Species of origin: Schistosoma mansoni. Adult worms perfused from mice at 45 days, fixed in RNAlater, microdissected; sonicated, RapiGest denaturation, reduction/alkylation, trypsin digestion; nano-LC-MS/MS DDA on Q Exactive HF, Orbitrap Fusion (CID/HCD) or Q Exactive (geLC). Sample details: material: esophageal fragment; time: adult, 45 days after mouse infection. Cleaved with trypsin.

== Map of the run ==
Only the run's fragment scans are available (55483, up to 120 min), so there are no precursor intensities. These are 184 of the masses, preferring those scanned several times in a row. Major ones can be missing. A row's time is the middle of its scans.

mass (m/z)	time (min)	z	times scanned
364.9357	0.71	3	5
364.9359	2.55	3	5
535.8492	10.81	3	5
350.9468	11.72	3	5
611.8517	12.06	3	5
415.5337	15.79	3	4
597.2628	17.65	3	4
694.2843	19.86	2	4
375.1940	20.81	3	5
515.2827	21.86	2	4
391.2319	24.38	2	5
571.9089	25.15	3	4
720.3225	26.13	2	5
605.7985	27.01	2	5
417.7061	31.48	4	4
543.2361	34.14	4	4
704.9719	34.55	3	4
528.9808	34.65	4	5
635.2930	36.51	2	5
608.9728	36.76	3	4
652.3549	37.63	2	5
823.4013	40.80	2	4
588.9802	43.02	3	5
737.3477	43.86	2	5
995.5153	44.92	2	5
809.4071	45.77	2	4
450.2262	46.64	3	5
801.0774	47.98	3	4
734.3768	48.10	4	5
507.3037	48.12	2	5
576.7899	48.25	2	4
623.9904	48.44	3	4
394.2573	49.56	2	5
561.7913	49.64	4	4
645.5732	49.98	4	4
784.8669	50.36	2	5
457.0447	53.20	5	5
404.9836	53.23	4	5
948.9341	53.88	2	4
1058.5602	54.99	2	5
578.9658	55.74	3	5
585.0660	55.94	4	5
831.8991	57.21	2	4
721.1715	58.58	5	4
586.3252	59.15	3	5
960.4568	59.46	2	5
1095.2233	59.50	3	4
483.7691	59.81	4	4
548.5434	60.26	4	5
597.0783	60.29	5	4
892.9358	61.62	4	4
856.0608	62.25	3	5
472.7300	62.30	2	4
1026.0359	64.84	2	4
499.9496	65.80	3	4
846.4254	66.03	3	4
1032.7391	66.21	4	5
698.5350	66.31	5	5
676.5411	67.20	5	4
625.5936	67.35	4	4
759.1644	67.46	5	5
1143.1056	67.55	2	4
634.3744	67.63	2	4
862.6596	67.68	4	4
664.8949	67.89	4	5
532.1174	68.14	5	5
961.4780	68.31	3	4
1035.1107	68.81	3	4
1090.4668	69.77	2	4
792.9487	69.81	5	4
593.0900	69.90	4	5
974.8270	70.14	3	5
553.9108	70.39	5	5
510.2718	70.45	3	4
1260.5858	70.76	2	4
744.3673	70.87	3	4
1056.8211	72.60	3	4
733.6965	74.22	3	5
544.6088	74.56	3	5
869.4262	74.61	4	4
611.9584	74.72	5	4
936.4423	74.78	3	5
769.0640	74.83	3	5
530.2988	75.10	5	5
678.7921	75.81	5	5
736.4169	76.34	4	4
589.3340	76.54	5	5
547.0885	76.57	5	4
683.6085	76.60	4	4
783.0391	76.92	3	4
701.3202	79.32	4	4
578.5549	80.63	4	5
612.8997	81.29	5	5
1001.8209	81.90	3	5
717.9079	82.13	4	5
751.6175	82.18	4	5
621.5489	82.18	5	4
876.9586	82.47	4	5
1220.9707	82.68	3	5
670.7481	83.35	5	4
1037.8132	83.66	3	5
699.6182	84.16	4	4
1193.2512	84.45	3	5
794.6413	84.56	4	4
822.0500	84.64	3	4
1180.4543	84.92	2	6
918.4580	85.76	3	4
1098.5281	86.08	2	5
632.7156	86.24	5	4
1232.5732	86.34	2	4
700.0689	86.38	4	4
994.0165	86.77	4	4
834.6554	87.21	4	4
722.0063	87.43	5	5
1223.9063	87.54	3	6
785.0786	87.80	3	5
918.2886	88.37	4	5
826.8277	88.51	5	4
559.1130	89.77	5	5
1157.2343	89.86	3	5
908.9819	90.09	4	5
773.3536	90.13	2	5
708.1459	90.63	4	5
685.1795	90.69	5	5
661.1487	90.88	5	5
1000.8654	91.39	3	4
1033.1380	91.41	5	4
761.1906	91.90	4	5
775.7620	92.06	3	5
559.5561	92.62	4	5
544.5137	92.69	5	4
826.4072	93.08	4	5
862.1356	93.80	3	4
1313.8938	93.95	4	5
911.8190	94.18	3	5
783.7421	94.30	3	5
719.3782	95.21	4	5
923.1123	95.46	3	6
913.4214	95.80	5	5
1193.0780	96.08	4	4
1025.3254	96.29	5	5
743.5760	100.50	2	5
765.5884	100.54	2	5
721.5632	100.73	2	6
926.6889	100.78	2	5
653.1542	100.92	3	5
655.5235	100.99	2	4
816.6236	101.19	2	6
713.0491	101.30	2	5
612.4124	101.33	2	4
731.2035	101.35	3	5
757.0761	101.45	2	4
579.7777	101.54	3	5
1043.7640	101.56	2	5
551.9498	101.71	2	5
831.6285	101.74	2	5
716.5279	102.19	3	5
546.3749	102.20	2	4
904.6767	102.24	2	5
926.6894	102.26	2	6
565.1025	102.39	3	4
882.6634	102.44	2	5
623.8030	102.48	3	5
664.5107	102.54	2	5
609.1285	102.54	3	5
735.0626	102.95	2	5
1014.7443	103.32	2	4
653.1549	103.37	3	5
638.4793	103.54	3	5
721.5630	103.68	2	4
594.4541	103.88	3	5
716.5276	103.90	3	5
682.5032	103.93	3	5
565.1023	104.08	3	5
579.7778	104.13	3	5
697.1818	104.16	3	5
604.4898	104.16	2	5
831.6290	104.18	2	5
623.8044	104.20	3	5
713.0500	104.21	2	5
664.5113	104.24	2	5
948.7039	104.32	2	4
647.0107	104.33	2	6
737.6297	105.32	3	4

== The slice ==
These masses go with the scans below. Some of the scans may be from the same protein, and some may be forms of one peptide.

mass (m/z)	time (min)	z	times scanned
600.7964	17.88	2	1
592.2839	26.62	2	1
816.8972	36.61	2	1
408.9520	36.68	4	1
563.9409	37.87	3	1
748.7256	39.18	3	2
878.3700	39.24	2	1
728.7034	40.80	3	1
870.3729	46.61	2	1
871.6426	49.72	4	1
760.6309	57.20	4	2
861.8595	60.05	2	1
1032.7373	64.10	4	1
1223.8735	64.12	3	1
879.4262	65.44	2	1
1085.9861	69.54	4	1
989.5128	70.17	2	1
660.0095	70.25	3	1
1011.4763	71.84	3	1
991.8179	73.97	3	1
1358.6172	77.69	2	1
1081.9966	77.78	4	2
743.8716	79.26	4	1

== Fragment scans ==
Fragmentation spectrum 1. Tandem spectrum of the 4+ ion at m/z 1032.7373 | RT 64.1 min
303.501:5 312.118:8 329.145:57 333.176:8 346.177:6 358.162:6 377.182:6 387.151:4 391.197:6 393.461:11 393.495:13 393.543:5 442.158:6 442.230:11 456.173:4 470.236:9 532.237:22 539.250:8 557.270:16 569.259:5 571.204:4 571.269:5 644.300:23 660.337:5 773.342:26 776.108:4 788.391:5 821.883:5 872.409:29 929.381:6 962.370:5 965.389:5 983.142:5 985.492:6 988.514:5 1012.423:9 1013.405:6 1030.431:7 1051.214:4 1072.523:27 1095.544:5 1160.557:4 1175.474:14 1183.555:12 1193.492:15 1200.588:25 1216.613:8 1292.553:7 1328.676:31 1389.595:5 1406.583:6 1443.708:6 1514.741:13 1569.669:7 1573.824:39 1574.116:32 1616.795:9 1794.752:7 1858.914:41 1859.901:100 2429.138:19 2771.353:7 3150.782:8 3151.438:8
First choice: NVDIEDNETYVNYLQEESLPFTADKQSLVESSHDAK (confidence 0.99)
From: Erythrocyte membrane protein, putative (A0A5K4F7L8)
Fragment ions:
1859.901 y17
329.145 b3
1328.676 y12
872.409 y8
1072.523 y10
773.342 y7
1200.588 y11
644.300 y6
532.237 int(PFTAD)
2429.138 y22-NH3
557.270 y5
1193.492 b10
1175.474 b10-H2O
1514.741 y14
1183.555 y11-NH3
442.230 b4
470.236 y4
1012.423 b9-H2O
539.250 y5-H2O
312.118 b3-NH3
333.176 y3
1030.431 b9
1569.669 b13
1292.553 b11
377.182 int(YVN)
1443.708 y13
985.492 y9
391.197 int(NYL)
1013.405 b9-NH3
358.162 int(DIE)
346.177 int(PFT)
929.381 b8
571.269 b5
660.337 int(PFTADK)
387.151 int(QEE)

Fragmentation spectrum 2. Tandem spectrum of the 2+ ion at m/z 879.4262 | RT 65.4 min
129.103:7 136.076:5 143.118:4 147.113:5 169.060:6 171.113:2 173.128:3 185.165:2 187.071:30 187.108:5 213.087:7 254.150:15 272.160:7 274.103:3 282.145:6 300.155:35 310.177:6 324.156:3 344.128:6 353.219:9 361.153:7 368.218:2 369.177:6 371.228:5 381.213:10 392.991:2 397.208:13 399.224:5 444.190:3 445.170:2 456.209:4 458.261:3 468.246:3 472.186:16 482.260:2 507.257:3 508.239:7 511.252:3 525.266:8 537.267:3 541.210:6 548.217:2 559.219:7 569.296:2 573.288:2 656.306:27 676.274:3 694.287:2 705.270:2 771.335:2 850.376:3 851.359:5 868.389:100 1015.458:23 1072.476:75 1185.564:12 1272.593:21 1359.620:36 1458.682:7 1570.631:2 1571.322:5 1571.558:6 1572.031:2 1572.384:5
First choice: EGIVSSLGFPDMQSYK (confidence 0.99)
From: Erythrocyte membrane protein, putative (A0A5K4F7L8)
Fragment ions:
868.389 y7
1072.476 y9
1359.620 y12
300.155 b3
187.071 b2
656.306 y5
1015.458 y8
1272.593 y11
472.186 int(PDMQ)
397.208 y3
1185.564 y10
381.213 b4-H2O
525.266 y4
213.087 int(PD)
272.160 a3
129.103 y1-H2O
559.219 int(PDMQS)
1458.682 y13
282.145 b3-H2O
344.128 int(PDM)
310.177 y2
169.060 b2-H2O
851.359 y7-NH3
187.108 int(VS)
371.228 a4
136.076 immonium Y
399.224 b4
147.113 y1
143.118 int(GI-CO)
850.376 y7-H2O
507.257 y4-H2O
468.246 b5-H2O
171.113 int(GI)
771.335 y6
573.288 b6

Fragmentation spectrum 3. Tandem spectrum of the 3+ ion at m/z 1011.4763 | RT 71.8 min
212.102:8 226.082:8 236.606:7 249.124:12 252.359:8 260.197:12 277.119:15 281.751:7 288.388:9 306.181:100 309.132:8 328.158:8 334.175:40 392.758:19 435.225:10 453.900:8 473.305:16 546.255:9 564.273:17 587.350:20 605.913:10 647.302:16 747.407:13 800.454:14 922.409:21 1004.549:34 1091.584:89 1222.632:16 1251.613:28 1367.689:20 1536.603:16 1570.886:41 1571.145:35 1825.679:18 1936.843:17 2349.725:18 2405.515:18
First choice: (cam)-YLTETQETGQNDDIFESGFNVNNVLK (confidence 0.40); else another sequence or form (confidence 0.60)
From: Erythrocyte membrane protein, putative (A0A5K4F7L8), if the peptide is right
Fragment ions:
306.181 a2
1091.584 y10
334.175 b2
1004.549 y9
922.409 b7
1367.689 y12
587.350 y5
564.273 b4
647.302 b5-H2O
473.305 y4
277.119 int(FE)
800.454 y7
260.197 y2
249.124 int(FE-CO)
435.225 b3
546.255 b4-H2O
328.158 int(NVN)

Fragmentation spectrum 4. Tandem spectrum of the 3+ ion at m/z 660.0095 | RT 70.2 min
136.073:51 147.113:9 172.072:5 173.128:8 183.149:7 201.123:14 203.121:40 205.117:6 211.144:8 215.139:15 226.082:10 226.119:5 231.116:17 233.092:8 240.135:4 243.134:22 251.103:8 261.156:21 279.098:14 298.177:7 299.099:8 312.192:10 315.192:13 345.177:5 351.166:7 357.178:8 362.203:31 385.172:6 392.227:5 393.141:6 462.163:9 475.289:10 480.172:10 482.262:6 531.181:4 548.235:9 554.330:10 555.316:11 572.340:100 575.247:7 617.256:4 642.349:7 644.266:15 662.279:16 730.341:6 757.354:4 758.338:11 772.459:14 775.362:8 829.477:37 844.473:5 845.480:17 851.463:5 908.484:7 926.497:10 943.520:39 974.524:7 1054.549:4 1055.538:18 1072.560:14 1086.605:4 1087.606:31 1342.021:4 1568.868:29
First choice: YDNSLSILENGLSPLTNK (confidence 0.99)
From: Erythrocyte membrane protein, putative (A0A5K4F7L8)
Fragment ions:
572.340 y5
136.073 immonium Y
943.520 y9
829.477 y8
362.203 y3
243.134 int(LE)
261.156 y2
1055.538 y10-NH3
662.279 b6-H2O
215.139 int(LT)
201.123 int(SL)
772.459 y7
1072.560 y10
279.098 b2
555.316 y5-NH3
554.330 y5-H2O
312.192 int(PLT)
475.289 y4
926.497 y9-NH3
480.172 b4
147.113 y1
462.163 b4-H2O
357.178 int(LEN)
211.144 int(PL)
775.362 b7-H2O
173.128 int(SL-CO)
251.103 a2
298.177 int(LSP)
183.149 int(PL-CO)
642.349 y6-NH3
575.247 b5-H2O
393.141 b3
172.072 int(NG)
345.177 y3-NH3
1054.549 y10-H2O

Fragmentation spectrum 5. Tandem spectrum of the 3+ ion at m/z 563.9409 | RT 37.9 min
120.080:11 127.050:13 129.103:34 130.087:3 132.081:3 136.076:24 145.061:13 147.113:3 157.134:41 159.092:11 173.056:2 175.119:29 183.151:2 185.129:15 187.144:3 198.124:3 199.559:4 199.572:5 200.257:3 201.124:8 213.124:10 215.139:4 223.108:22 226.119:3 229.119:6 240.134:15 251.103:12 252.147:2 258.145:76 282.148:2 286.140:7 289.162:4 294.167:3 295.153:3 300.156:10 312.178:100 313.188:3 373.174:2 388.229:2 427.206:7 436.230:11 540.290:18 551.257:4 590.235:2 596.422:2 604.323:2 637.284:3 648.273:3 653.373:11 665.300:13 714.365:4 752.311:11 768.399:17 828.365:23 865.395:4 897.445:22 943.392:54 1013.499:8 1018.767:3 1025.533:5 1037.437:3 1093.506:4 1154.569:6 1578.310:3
First choice: (cam)-DLSYEKEDIIDHR (confidence 0.85); else another sequence or form (confidence 0.15)
From: Erythrocyte membrane protein, putative (A0A5K4F7L8)
Fragment ions:
312.178 y2
258.145 a2
175.119 y1
136.076 immonium Y
223.108 int(SY-CO)
897.445 y7
540.290 y4
768.399 y6
145.061 a1
251.103 int(SY)
653.373 y5
201.124 int(LS)
286.140 b2
427.206 y3
1154.569 y9
229.119 int(DI)
1025.533 y8
1037.437 b8
294.167 y2-H2O
295.153 y2-NH3
173.056 b1
373.174 b3

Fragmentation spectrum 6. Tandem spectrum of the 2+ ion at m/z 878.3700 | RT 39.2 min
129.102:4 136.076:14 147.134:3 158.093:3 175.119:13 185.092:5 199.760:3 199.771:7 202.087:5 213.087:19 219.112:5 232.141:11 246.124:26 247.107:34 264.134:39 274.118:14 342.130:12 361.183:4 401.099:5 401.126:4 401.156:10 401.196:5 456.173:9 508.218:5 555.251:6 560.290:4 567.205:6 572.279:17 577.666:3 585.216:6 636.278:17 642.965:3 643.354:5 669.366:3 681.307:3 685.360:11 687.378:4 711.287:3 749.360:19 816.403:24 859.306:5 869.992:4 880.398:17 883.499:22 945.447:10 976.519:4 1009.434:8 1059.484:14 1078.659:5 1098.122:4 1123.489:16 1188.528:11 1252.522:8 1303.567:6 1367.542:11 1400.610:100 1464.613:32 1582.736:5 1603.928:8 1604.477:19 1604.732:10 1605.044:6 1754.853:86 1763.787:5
First choice: QYPDENEMIQM(ox)EGR (confidence 0.99)
From: Erythrocyte membrane protein, putative (A0A5K4F7L8)
Fragment ions:
1400.610 y12-CH4SO
264.134 a2
1464.613 y12
816.403 y7-CH4SO
749.360 y6
880.398 y7
572.279 y5-CH4SO
636.278 y5
1123.489 y9
274.118 b2-H2O
1059.484 y9-CH4SO
136.076 immonium Y
175.119 y1
342.130 int(PDE)
1367.542 y11
232.141 y2
1188.528 y10-CH4SO
685.360 y6-CH4SO
945.447 y8-CH4SO
456.173 int(PDEN)
1009.434 y8
1252.522 y10
585.216 int(PDENE)
508.218 y4
859.306 b7-NH3
361.183 y3
158.093 y1-NH3

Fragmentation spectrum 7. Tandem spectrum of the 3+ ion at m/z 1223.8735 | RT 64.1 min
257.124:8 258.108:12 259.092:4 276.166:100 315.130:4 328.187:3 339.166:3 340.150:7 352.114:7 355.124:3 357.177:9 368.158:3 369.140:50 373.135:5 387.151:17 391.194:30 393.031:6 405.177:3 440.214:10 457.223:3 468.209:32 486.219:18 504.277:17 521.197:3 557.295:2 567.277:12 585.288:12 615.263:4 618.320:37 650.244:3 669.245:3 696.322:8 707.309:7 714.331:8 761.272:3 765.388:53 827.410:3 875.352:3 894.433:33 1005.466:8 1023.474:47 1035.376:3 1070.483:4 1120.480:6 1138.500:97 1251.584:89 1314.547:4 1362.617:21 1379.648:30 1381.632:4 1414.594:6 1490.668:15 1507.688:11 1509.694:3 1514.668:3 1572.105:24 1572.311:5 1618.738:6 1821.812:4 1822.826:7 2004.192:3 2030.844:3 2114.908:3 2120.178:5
First choice: EQ(deam)QVVELNEENYQDEGEQQQLDEEFNLDTR (confidence 0.55); else EQQ(deam)VVELNEENYQDEGEQQQLDEEFNLDTR (confidence 0.45)
Same sequence; the site is what is uncertain.
From: Erythrocyte membrane protein, putative (A0A5K4F7L8)
Fragment ions, assuming the first:
276.166 y2
1138.500 y9
1251.584 y10
765.388 y6
369.140 b3-H2O
1023.474 y8
618.320 y5
894.433 y7
468.209 b4-H2O
1379.648 y11
391.194 y3
1362.617 y11-NH3
486.219 b4
504.277 y4
387.151 b3
1490.668 y12-NH3
567.277 b5-H2O
585.288 b5
258.108 int(Q(deam)Q)
1507.688 y12
357.177 int(Q(deam)QV)
714.331 b6
1005.466 y8-H2O
257.124 int(QQ)
696.322 b6-H2O
1822.826 y15 13C
1618.738 y13-NH3
1120.480 y9-H2O
373.135 int(NEE)
1821.812 y15
259.092 b2
315.130 int(GEQ)
521.197 int(NYQD)
355.124 int(NEE-H2O)
827.410 b7
328.187 int(VVE)
557.295 a5

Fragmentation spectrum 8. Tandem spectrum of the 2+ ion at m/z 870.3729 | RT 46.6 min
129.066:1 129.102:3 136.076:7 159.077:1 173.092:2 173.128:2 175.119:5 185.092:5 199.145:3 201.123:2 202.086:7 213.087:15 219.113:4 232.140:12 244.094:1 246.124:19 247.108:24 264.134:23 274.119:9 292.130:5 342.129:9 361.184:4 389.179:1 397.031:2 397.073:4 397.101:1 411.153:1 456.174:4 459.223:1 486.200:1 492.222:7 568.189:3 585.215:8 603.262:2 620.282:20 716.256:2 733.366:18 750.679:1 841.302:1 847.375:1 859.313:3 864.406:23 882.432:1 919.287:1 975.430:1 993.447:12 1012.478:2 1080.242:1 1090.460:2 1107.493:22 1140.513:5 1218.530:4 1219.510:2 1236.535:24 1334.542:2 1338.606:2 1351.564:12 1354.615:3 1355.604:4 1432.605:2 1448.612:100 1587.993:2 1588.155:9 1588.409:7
Relative to scan 6, this peptide measures about 15.99 Da lighter. Shared peaks include scan 6's y1, y2 and y3. Shifted by that mass: scan 6's y4 to 492.222, y5 to 620.282, y6 to 733.366, y7 to 864.406, y8 to 993.447.
First choice: QYPDENEMIQMEGR (confidence 0.99)
From: Erythrocyte membrane protein, putative (A0A5K4F7L8)
Fragment ions:
1448.612 y12
1236.535 y10
864.406 y7
264.134 a2
1107.493 y9
620.282 y5
733.366 y6
213.087 int(PD)
1351.564 y11
993.447 y8
232.140 y2
274.119 b2-H2O
342.129 int(PDE)
585.215 int(PDENE)
136.076 immonium Y
492.222 y4
185.092 int(PD-CO)
175.119 y1
292.130 b2
456.174 int(PDEN)
361.184 y3
1218.530 y10-H2O
859.313 b7-NH3
603.262 y5-NH3
1334.542 y11-NH3
1219.510 y10-NH3
716.256 int(PDENEM)
1090.460 y9-NH3
975.430 y8-H2O
389.179 b3
244.094 int(EN)
847.375 y7-NH3
486.200 b4-H2O

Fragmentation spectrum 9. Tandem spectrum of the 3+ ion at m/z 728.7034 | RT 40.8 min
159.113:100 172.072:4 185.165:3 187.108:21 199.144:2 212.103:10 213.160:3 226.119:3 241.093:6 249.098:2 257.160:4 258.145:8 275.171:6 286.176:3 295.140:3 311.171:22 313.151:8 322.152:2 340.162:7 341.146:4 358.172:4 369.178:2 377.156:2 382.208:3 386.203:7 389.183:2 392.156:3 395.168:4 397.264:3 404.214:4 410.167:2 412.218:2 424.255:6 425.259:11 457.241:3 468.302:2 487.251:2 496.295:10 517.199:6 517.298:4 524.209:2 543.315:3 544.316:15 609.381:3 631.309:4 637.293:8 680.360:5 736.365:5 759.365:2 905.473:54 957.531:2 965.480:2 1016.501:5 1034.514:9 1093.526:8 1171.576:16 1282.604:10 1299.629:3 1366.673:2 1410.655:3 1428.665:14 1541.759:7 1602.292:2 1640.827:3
First choice: SVGNSVVIEQHEPQYLEQK (confidence 0.98)
From: Erythrocyte membrane protein, putative (A0A5K4F7L8)
Fragment ions:
159.113 a2
905.473 y7
187.108 b2
1171.576 y9
1428.665 y11
1282.604 y10-NH3
1034.514 y8
258.145 y2-NH3
386.203 y3-H2O
340.162 b4-H2O
1541.759 y12
275.171 y2
680.360 y5
1016.501 y8-H2O
257.160 y2-H2O
517.298 y4
395.168 int(EQH)
341.146 b4-NH3
358.172 b4
172.072 int(GN)
631.309 b12-H2O²⁺
404.214 y3
286.176 int(SVV)
226.119 b3-H2O
1640.827 y13
213.160 int(VI)
1299.629 y10
185.165 int(VI-CO)
1410.655 y11-H2O
377.156 int(EQH-H2O)
759.365 int(PQYLEQ)
524.209 int(EQHE)
389.183 int(PQY)
199.144 int(VV)

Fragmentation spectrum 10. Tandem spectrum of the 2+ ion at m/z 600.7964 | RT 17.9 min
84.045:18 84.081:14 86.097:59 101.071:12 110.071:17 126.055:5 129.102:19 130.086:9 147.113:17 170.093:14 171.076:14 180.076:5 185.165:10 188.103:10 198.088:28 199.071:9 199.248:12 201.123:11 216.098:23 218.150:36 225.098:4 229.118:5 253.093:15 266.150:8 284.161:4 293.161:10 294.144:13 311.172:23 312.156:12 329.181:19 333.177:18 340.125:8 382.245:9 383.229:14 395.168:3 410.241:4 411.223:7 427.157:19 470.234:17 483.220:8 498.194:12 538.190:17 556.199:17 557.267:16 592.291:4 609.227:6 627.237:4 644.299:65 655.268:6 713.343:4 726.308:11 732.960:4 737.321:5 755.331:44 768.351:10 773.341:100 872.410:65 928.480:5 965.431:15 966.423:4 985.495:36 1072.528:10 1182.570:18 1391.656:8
Relative to scan 1, the neutral mass is about 2927.34 Da lighter. Shared peaks include scan 1's y3, y4, y5, y6, y7, y8, y9 and y10.
First choice: QSLVESSHDAK (confidence 0.99)
From: Erythrocyte membrane protein, putative (A0A5K4F7L8)
Fragment ions:
773.341 y7
644.299 y6
872.410 y8
86.097 immonium L/I
755.331 y7-H2O
985.495 y9
218.150 y2
198.088 b2-H2O
311.172 b3-H2O
216.098 b2
129.102 y1-H2O
329.181 b3
427.157 int(SSHD)
84.045 immonium E-H2O
333.177 y3
110.071 immonium H
147.113 y1
470.234 y4
557.267 y5
965.431 b9-H2O
253.093 int(HD)
84.081 immonium K-NH3
312.156 b3-NH3
101.071 a1
201.123 y2-NH3
188.103 a2
1072.528 y10
199.071 b2-NH3
130.086 y1-NH3
340.125 int(SHD)
483.220 b9-H2O²⁺
411.223 b4-NH3
229.118 int(VE)
966.423 b9-NH3
225.098 int(SH)
713.343 b7-H2O
410.241 b4-H2O

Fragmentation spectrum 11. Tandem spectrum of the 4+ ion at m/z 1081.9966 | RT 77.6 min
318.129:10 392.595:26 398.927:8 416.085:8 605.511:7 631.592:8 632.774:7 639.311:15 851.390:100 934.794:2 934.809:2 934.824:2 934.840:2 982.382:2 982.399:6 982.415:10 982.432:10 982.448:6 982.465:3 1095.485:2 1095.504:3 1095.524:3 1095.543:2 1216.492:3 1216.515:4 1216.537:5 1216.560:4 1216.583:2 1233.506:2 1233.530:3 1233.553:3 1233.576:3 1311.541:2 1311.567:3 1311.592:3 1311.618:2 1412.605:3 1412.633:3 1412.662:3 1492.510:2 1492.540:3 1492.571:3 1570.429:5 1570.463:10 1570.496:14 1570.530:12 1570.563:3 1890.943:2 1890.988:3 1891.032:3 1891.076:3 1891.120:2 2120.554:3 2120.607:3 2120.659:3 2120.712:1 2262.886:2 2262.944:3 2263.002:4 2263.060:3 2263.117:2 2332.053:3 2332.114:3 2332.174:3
First choice: LINYSMDHSQDELSPFHAETDVVANVTTDLMPDFTESR (confidence 0.60); else another sequence or form (confidence 0.40)
From: Erythrocyte membrane protein, putative (A0A5K4F7L8), if the peptide is right
Fragment ions:
851.390 y7
639.311 y5
982.432 y8
318.129 int(TTD)
1412.633 y12
1311.592 y11
1095.524 y9

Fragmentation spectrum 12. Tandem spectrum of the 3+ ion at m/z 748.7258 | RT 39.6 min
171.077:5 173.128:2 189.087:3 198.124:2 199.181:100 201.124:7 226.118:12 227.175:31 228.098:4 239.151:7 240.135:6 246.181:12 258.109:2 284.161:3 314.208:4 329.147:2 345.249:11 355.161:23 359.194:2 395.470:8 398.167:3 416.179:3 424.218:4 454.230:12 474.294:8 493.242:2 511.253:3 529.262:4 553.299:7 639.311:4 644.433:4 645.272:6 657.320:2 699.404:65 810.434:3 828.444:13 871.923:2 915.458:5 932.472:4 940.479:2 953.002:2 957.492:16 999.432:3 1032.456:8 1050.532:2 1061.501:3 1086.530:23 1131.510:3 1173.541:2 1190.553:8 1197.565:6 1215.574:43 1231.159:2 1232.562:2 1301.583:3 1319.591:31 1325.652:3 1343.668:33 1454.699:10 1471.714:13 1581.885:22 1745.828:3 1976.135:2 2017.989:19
First choice: IISTGTSLQKEEEEPQEVVK (confidence 0.99)
From: Erythrocyte membrane protein, putative (A0A5K4F7L8)
Fragment ions:
199.181 a2
699.404 y6
1215.574 y10
1343.668 y11
227.175 b2
355.161 int(EPQ)
1086.530 y9
2017.989 y18
957.492 y8
828.444 y7
1471.714 y12
246.181 y2
226.118 int(PQ)
454.230 int(PQEV)
345.249 y3
1454.699 y12-NH3
474.294 y4
201.124 int(IS)
553.299 int(PQEVV)
1197.565 y10-H2O
171.077 int(ST-H2O)
915.458 y16²⁺
314.208 b3
810.434 y7-H2O
1325.652 y11-H2O
189.087 int(ST)
258.109 int(QE)
198.124 int(PQ-CO)
173.128 y3²⁺
359.194 int(ISTG)

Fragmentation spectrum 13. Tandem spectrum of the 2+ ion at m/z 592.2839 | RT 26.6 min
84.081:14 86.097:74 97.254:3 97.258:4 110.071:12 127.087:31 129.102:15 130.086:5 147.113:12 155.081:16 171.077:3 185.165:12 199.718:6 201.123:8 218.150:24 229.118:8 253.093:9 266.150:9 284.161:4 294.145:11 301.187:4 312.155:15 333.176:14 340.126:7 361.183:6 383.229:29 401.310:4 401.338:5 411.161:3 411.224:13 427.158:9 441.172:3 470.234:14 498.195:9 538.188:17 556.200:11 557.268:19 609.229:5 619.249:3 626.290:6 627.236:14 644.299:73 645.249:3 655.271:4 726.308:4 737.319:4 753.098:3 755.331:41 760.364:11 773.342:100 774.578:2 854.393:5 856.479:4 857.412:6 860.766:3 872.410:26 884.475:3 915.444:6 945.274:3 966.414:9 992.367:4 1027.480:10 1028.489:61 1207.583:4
Compared with scan 10, this peptide measures about 17.02 Da lighter. Recurring here: scan 10's y1, y2, y3, y4, y5, y6, y7 and y8. Moved by the same mass: scan 10's b3 to 312.155.
First choice: (pyro)-QSLVESSHDAK (confidence 0.99)
From: Erythrocyte membrane protein, putative (A0A5K4F7L8)
Fragment ions:
773.342 y7
86.097 immonium L/I
644.299 y6
755.331 y7-H2O
383.229 a4
872.410 y8
218.150 y2
557.268 y5
312.155 b3
129.102 y1-H2O
470.234 y4
333.176 y3
84.081 immonium K-NH3
411.224 b4
147.113 y1
110.071 immonium H
294.145 b3-H2O
253.093 int(HD)
427.158 int(SSHD)
966.414 b9
201.123 y2-NH3
229.118 int(VE)
340.126 int(SHD)
626.290 y6-H2O
130.086 y1-NH3
854.393 y8-H2O
284.161 a3
171.077 a2
411.161 int(SHDA)
441.172 int(ESSH)

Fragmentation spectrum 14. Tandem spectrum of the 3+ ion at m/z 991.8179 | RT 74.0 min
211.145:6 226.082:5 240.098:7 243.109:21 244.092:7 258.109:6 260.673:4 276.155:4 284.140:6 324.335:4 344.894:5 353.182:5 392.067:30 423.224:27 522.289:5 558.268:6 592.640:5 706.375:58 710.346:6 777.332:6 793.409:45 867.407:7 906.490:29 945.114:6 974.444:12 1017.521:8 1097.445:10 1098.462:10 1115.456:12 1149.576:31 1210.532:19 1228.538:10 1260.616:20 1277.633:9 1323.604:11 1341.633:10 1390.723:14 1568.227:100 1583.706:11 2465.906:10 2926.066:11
First choice: EQITEHFN(deam)DIINQLQDQLSPSVFEK (confidence 0.95)
From: Erythrocyte membrane protein, putative (A0A5K4F7L8)
Fragment ions:
706.375 y6
793.409 y7
1149.576 y10
906.490 y8
423.224 y3
243.109 int(NQ)
1260.616 y11-NH3
1210.532 b10-H2O
1390.723 y12
1115.456 b9
1323.604 b11-H2O
1228.538 b10
1097.445 b9-H2O
1341.633 b11
1277.633 y11
1017.521 y9-NH3
244.092 int(QD)
240.098 b2-H2O
867.407 b7-H2O
258.109 b2
522.289 y4
353.182 b3-H2O
276.155 y2

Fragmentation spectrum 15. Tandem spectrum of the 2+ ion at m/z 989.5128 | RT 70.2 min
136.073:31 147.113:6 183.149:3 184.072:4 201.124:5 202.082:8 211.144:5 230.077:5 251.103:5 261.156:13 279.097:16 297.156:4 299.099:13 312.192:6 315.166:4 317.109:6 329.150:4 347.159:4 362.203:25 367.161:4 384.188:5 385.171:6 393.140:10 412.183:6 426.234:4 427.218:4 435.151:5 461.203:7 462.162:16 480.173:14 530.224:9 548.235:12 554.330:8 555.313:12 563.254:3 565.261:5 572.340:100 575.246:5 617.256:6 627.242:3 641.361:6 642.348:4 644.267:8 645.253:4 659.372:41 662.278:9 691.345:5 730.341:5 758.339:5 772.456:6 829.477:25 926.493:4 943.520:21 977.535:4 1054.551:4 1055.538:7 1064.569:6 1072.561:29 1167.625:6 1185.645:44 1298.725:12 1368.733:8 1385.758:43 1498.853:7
Same neutral mass as scan 4, in a different charge state and at about the same time. The peaks in common include scan 4's y1, y2, y3, y5, y7, y8, y9 and y10.
First choice: YDNSLSILENGLSPLTNK (confidence 0.99)
From: Erythrocyte membrane protein, putative (A0A5K4F7L8)
Fragment ions:
572.340 y5
1185.645 y11
1385.758 y13
659.372 y6
1072.561 y10
829.477 y8
362.203 y3
943.520 y9
462.162 b4-H2O
279.097 b2
480.173 b4
299.099 int(DNS-H2O)
261.156 y2
555.313 y5-NH3
1298.725 y12
393.140 b3
662.278 b6-H2O
1368.733 y13-NH3
202.082 int(NS)
554.330 y5-H2O
1498.853 y14
1055.538 y10-NH3
147.113 y1
317.109 int(DNS)
772.456 y7
312.192 int(PLT)
641.361 y6-H2O
1167.625 y11-H2O
251.103 a2
211.144 int(PL)
575.246 b5-H2O
201.124 int(SL)
230.077 int(DN)
315.166 int(NSL)
1054.551 y10-H2O
926.493 y9-NH3
642.348 y6-NH3
426.234 int(PLTN)
297.156 int(NSL-H2O)
184.072 int(NS-H2O)
183.149 int(PL-CO)

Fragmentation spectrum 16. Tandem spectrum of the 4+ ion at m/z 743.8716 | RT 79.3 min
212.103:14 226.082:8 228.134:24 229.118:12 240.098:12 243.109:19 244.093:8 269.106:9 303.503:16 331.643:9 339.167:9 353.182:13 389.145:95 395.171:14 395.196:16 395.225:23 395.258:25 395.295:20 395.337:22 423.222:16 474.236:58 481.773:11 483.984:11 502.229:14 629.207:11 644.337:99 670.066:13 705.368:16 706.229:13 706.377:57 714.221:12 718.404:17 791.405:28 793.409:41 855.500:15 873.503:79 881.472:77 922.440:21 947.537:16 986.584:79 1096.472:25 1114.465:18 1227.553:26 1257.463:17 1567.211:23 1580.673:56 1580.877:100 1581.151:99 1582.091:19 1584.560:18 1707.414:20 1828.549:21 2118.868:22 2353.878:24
Relative to scan 14, the neutral mass is about 0.97 Da lighter. The peaks in common include scan 14's y3, y6 and y7. Moved by the same mass: scan 14's b9 to 1114.465, b10 to 1227.553.
First choice: EQITEHFNDIINQLQDQLSPSVFEK (confidence 0.90)
From: Erythrocyte membrane protein, putative (A0A5K4F7L8)
Fragment ions:
706.377 y6
793.409 y7
791.405 y20³⁺
1227.553 b10
1096.472 b9-H2O
1114.465 b9
423.222 y3
353.182 b3-H2O
240.098 b2-H2O

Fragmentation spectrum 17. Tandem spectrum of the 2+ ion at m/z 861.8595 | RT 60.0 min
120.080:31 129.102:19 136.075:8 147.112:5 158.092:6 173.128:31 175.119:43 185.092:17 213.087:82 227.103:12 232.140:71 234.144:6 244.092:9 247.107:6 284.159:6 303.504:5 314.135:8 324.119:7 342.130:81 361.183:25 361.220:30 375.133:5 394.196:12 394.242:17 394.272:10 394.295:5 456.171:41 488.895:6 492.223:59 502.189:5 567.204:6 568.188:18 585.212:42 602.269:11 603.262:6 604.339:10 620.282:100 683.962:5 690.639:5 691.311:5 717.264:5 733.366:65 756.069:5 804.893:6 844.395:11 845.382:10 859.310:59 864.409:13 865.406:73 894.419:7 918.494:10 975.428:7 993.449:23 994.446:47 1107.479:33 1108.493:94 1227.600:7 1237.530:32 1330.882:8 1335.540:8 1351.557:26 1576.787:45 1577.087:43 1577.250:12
Against scan 8, this peptide measures about 17.03 Da lighter. Recurring here: that scan's y2, y3, y4, y5, y6, y7, y8 and y11.
First choice: (pyro)-QYPDENEMIQMEGR (confidence 0.99)
From: Erythrocyte membrane protein, putative (A0A5K4F7L8)
Fragment ions:
620.282 y5
342.130 int(PDE)
232.140 y2
733.366 y6
859.310 b7
492.223 y4
175.119 y1
585.212 int(PDENE)
456.171 int(PDEN)
1351.557 y11
361.183 y3
993.449 y8
864.409 y7
602.269 y5-H2O
136.075 immonium Y
324.119 int(PDE-H2O)
158.092 y1-NH3
247.107 a2
375.133 int(NEM)

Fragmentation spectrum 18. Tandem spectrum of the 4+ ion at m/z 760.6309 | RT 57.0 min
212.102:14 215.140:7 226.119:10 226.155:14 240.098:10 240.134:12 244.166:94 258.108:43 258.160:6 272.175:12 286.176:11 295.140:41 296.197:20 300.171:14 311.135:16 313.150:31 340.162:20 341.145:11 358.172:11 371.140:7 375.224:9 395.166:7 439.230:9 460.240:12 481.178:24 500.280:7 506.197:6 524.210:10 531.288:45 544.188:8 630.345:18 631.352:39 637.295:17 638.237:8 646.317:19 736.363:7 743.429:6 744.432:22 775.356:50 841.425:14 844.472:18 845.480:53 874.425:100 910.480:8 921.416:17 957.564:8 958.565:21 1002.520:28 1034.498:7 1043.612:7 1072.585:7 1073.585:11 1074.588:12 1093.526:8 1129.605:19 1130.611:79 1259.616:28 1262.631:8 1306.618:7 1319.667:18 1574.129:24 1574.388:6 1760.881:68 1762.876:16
Against scan 9, this peptide measures about 855.41 Da heavier. Shared peaks include scan 9's b4. Moved by the same mass: scan 9's y3 to 1259.616 (y10 here), y7 to 1760.881 (y14 here).
First choice: SVGNSVVIEQHEPQYLEQKVEDELNR (confidence 0.90)
From: Erythrocyte membrane protein, putative (A0A5K4F7L8)
Fragment ions:
874.425 y7
1760.881 y14
775.356 y6
531.288 y4
1259.616 y10
1002.520 y8
340.162 b4-H2O
646.317 y5
1762.876 b16-H2O
286.176 int(SVV)
341.145 b4-NH3
358.172 b4
524.210 int(EQHE)
226.119 b3-H2O
395.166 int(EQH)

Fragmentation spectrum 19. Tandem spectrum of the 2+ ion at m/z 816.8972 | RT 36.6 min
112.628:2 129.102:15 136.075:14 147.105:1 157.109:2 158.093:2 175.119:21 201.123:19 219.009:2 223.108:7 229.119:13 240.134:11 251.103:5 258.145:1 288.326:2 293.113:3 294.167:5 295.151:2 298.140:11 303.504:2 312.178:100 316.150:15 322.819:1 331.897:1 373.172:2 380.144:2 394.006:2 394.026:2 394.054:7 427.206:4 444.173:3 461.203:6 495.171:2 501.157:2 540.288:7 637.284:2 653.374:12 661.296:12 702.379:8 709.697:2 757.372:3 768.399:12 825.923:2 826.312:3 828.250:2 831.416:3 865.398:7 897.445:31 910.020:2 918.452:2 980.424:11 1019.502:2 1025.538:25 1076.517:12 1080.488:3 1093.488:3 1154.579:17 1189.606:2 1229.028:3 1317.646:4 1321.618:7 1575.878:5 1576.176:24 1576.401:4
Compared with scan 5, the neutral mass is about 57.02 Da lighter. The peaks in common include scan 5's y2, y3, y4, y5, y6, y7, y8 and y9. Shifted by that mass: scan 5's b2 to 229.119, b3 to 316.150, b8 to 980.424.
First choice: DLSYEKEDIIDHR (confidence 0.99)
From: Erythrocyte membrane protein, putative (A0A5K4F7L8)
Fragment ions:
312.178 y2
897.445 y7
1025.538 y8
175.119 y1
201.123 a2
1154.579 y9
316.150 b3
136.075 immonium Y
229.119 b2
768.399 y6
653.374 y5
980.424 b8
298.140 b3-H2O
240.134 int(EK-H2O)
1321.618 b11
865.398 b7
540.288 y4
223.108 int(SY-CO)
461.203 b4-H2O
251.103 int(SY)
294.167 y2-H2O
1317.646 y10
427.206 y3
293.113 int(YE)
295.151 y2-NH3
158.093 y1-NH3
157.109 y1-H2O
380.144 int(SYE)
373.172 int(KED)
258.145 int(EK)

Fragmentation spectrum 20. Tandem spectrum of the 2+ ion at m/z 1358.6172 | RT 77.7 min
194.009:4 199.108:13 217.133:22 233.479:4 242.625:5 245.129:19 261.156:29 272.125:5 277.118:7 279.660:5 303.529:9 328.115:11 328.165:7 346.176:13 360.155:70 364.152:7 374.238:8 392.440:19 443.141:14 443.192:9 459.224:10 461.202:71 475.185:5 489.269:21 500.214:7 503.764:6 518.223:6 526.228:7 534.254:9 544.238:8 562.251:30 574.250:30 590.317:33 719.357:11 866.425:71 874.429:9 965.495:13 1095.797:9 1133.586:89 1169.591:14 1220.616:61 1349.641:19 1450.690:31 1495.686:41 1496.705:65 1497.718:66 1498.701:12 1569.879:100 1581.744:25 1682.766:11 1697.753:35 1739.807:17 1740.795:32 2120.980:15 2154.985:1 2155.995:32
First choice: TPFDTPFDVDMTESPAVFETDINK (confidence 0.99)
From: Erythrocyte membrane protein, putative (A0A5K4F7L8)
Fragment ions:
1133.586 y10
866.425 y7
461.202 b4
360.155 int(PFD)
1220.616 y11
590.317 y5
1450.690 y13
562.251 b5
574.250 int(PFDVD)
261.156 y2
1581.744 y14
217.133 int(PF-CO)
489.269 y4
245.129 int(PF)
965.495 y8
199.108 b2
346.176 b3
719.357 y6
459.224 int(PFDV)
534.254 a5
443.192 b4-H2O
544.238 b5-H2O
374.238 y3
328.165 b3-H2O
277.118 int(FE)
364.152 int(FDT)
2154.985 y19

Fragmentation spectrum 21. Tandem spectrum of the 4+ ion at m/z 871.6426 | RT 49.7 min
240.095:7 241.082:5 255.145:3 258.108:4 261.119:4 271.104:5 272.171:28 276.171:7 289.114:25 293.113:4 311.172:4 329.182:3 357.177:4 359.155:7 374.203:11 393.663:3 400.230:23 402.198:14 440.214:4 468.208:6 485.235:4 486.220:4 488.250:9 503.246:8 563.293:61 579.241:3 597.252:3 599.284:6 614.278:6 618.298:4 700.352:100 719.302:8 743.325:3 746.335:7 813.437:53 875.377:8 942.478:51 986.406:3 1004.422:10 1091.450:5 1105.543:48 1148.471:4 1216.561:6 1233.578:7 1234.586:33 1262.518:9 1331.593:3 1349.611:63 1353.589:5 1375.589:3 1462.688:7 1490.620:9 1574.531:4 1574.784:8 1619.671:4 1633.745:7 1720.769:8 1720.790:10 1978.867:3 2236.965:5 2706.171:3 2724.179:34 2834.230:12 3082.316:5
First choice: SSNLTEQPDFKEEEESGNLDEC(cam)EIHYQPR with an M+3 precursor (confidence 0.85); else another sequence or form (confidence 0.15)
From: Erythrocyte membrane protein, putative (A0A5K4F7L8)
Fragment ions:
700.352 y5
563.293 y4
813.437 y6
942.478 y7
272.171 y2
289.114 b3
400.230 y3
402.198 b4
374.203 a4
488.250 int(PDFK)
875.377 y21³⁺
503.246 b5
746.335 int(PDFKEE)
276.171 int(FK)
359.155 int(TEQ)
614.278 b6-H2O
271.104 b3-H2O
258.108 int(EQ)
261.119 a3
485.235 b5-H2O
486.220 b5-NH3
311.172 int(NLT-H2O)
743.325 b7-NH3
329.182 int(NLT)
255.145 y2-NH3

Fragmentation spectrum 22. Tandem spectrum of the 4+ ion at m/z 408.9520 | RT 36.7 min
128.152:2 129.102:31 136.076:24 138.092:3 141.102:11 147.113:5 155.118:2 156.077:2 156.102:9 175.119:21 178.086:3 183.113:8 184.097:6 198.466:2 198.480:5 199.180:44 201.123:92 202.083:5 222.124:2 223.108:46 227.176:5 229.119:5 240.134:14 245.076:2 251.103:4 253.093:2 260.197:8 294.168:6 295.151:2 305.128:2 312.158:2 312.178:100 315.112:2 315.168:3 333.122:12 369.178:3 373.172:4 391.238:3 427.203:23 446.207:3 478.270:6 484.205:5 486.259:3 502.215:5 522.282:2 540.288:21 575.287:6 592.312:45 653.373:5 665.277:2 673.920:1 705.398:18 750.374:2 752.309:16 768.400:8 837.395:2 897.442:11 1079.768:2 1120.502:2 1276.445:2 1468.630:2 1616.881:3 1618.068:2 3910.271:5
Same neutral mass as scan 19, at another charge and at about the same time. Shared peaks include that scan's b2, y1, y2, y3, y4, y5, y6 and y7.
First choice: DLSYEKEDIIDHR (confidence 0.99)
From: Erythrocyte membrane protein, putative (A0A5K4F7L8)
Fragment ions:
312.178 y2
201.123 a2
223.108 int(SY-CO)
199.180 int(II-CO)
136.076 immonium Y
427.203 y3
540.288 y4
175.119 y1
897.442 y7
768.400 y6
294.168 y2-H2O
229.119 b2
227.176 int(II)
502.215 int(EKED)
653.373 y5
251.103 int(SY)
373.172 int(KED)
486.259 int(KEDI)
295.151 y2-NH3
245.076 int(ED)
750.374 y12-H2O²⁺
253.093 int(DH)
522.282 y4-H2O

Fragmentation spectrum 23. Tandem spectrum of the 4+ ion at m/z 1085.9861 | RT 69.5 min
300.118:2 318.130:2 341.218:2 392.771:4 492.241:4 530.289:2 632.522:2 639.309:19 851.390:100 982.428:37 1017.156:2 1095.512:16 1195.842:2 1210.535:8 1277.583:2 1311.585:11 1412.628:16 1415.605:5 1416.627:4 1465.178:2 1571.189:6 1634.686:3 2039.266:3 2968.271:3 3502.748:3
First choice: LINYSM(ox)DHSQDELSPFHAETDVVANVTTDLMPDFTESR (confidence 0.40); else LINYSMDHSQDELSP(ox)FHAETDVVANVTTDLMPDFTESR (confidence 0.15); else another sequence or form (confidence 0.45)
Same sequence; the site is what is uncertain.
From: Erythrocyte membrane protein, putative (A0A5K4F7L8), if the peptide is right
Fragment ions, assuming the first:
851.390 y7
982.428 y8
639.309 y5
1412.628 y12
1095.512 y9
1311.585 y11
1210.535 y10
492.241 y4
341.218 b3
318.130 int(TTD)
1465.178 b26²⁺
300.118 int(TTD-H2O)

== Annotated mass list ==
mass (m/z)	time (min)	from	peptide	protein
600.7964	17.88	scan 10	QSLVESSHDAK	Erythrocyte membrane protein, putative (A0A5K4F7L8)
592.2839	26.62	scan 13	(pyro)-QSLVESSHDAK	Erythrocyte membrane protein, putative (A0A5K4F7L8)
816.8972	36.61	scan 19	DLSYEKEDIIDHR	Erythrocyte membrane protein, putative (A0A5K4F7L8)
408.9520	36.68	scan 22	DLSYEKEDIIDHR	Erythrocyte membrane protein, putative (A0A5K4F7L8)
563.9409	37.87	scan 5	(cam)-DLSYEKEDIIDHR	Erythrocyte membrane protein, putative (A0A5K4F7L8)
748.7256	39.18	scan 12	IISTGTSLQKEEEEPQEVVK	Erythrocyte membrane protein, putative (A0A5K4F7L8)
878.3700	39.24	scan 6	QYPDENEMIQM(ox)EGR	Erythrocyte membrane protein, putative (A0A5K4F7L8)
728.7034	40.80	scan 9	SVGNSVVIEQHEPQYLEQK	Erythrocyte membrane protein, putative (A0A5K4F7L8)
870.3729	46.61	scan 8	QYPDENEMIQMEGR	Erythrocyte membrane protein, putative (A0A5K4F7L8)
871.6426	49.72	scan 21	SSNLTEQPDFKEEEESGNLDEC(cam)EIHYQPR with an M+3 precursor	Erythrocyte membrane protein, putative (A0A5K4F7L8)
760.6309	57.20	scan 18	SVGNSVVIEQHEPQYLEQKVEDELNR	Erythrocyte membrane protein, putative (A0A5K4F7L8)
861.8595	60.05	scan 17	(pyro)-QYPDENEMIQMEGR	Erythrocyte membrane protein, putative (A0A5K4F7L8)
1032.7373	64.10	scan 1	NVDIEDNETYVNYLQEESLPFTADKQSLVESSHDAK	Erythrocyte membrane protein, putative (A0A5K4F7L8)
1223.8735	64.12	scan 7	EQ(deam)QVVELNEENYQDEGEQQQLDEEFNLDTR (site uncertain)	Erythrocyte membrane protein, putative (A0A5K4F7L8)
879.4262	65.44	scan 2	EGIVSSLGFPDMQSYK	Erythrocyte membrane protein, putative (A0A5K4F7L8)
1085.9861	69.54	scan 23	LINYSM(ox)DHSQDELSPFHAETDVVANVTTDLMPDFTESR (only a guess)	Erythrocyte membrane protein, putative (A0A5K4F7L8), if the peptide is right
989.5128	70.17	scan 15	YDNSLSILENGLSPLTNK	Erythrocyte membrane protein, putative (A0A5K4F7L8)
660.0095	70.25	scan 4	YDNSLSILENGLSPLTNK	Erythrocyte membrane protein, putative (A0A5K4F7L8)
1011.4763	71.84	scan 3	(cam)-YLTETQETGQNDDIFESGFNVNNVLK (only a guess)	Erythrocyte membrane protein, putative (A0A5K4F7L8), if the peptide is right
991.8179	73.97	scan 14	EQITEHFN(deam)DIINQLQDQLSPSVFEK	Erythrocyte membrane protein, putative (A0A5K4F7L8)
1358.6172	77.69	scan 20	TPFDTPFDVDMTESPAVFETDINK	Erythrocyte membrane protein, putative (A0A5K4F7L8)
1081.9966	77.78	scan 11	LINYSMDHSQDELSPFHAETDVVANVTTDLMPDFTESR (uncertain)	Erythrocyte membrane protein, putative (A0A5K4F7L8), if the peptide is right
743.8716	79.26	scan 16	EQITEHFNDIINQLQDQLSPSVFEK	Erythrocyte membrane protein, putative (A0A5K4F7L8)

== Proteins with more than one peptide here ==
- Scans 1, 2, 4, 5, 6, 7, 8, 9, 10, 12, 13, 14, 15, 16, 17, 18, 19, 20, 21 and 22: 13 peptides of Erythrocyte membrane protein, putative (A0A5K4F7L8). These scans cover residues 765-784, 877-978, 1005-1065, 1112-1125, 1166-1194 and 1213-1237 of its 2266 residues. Scans 3, 11 and 23 may belong here too.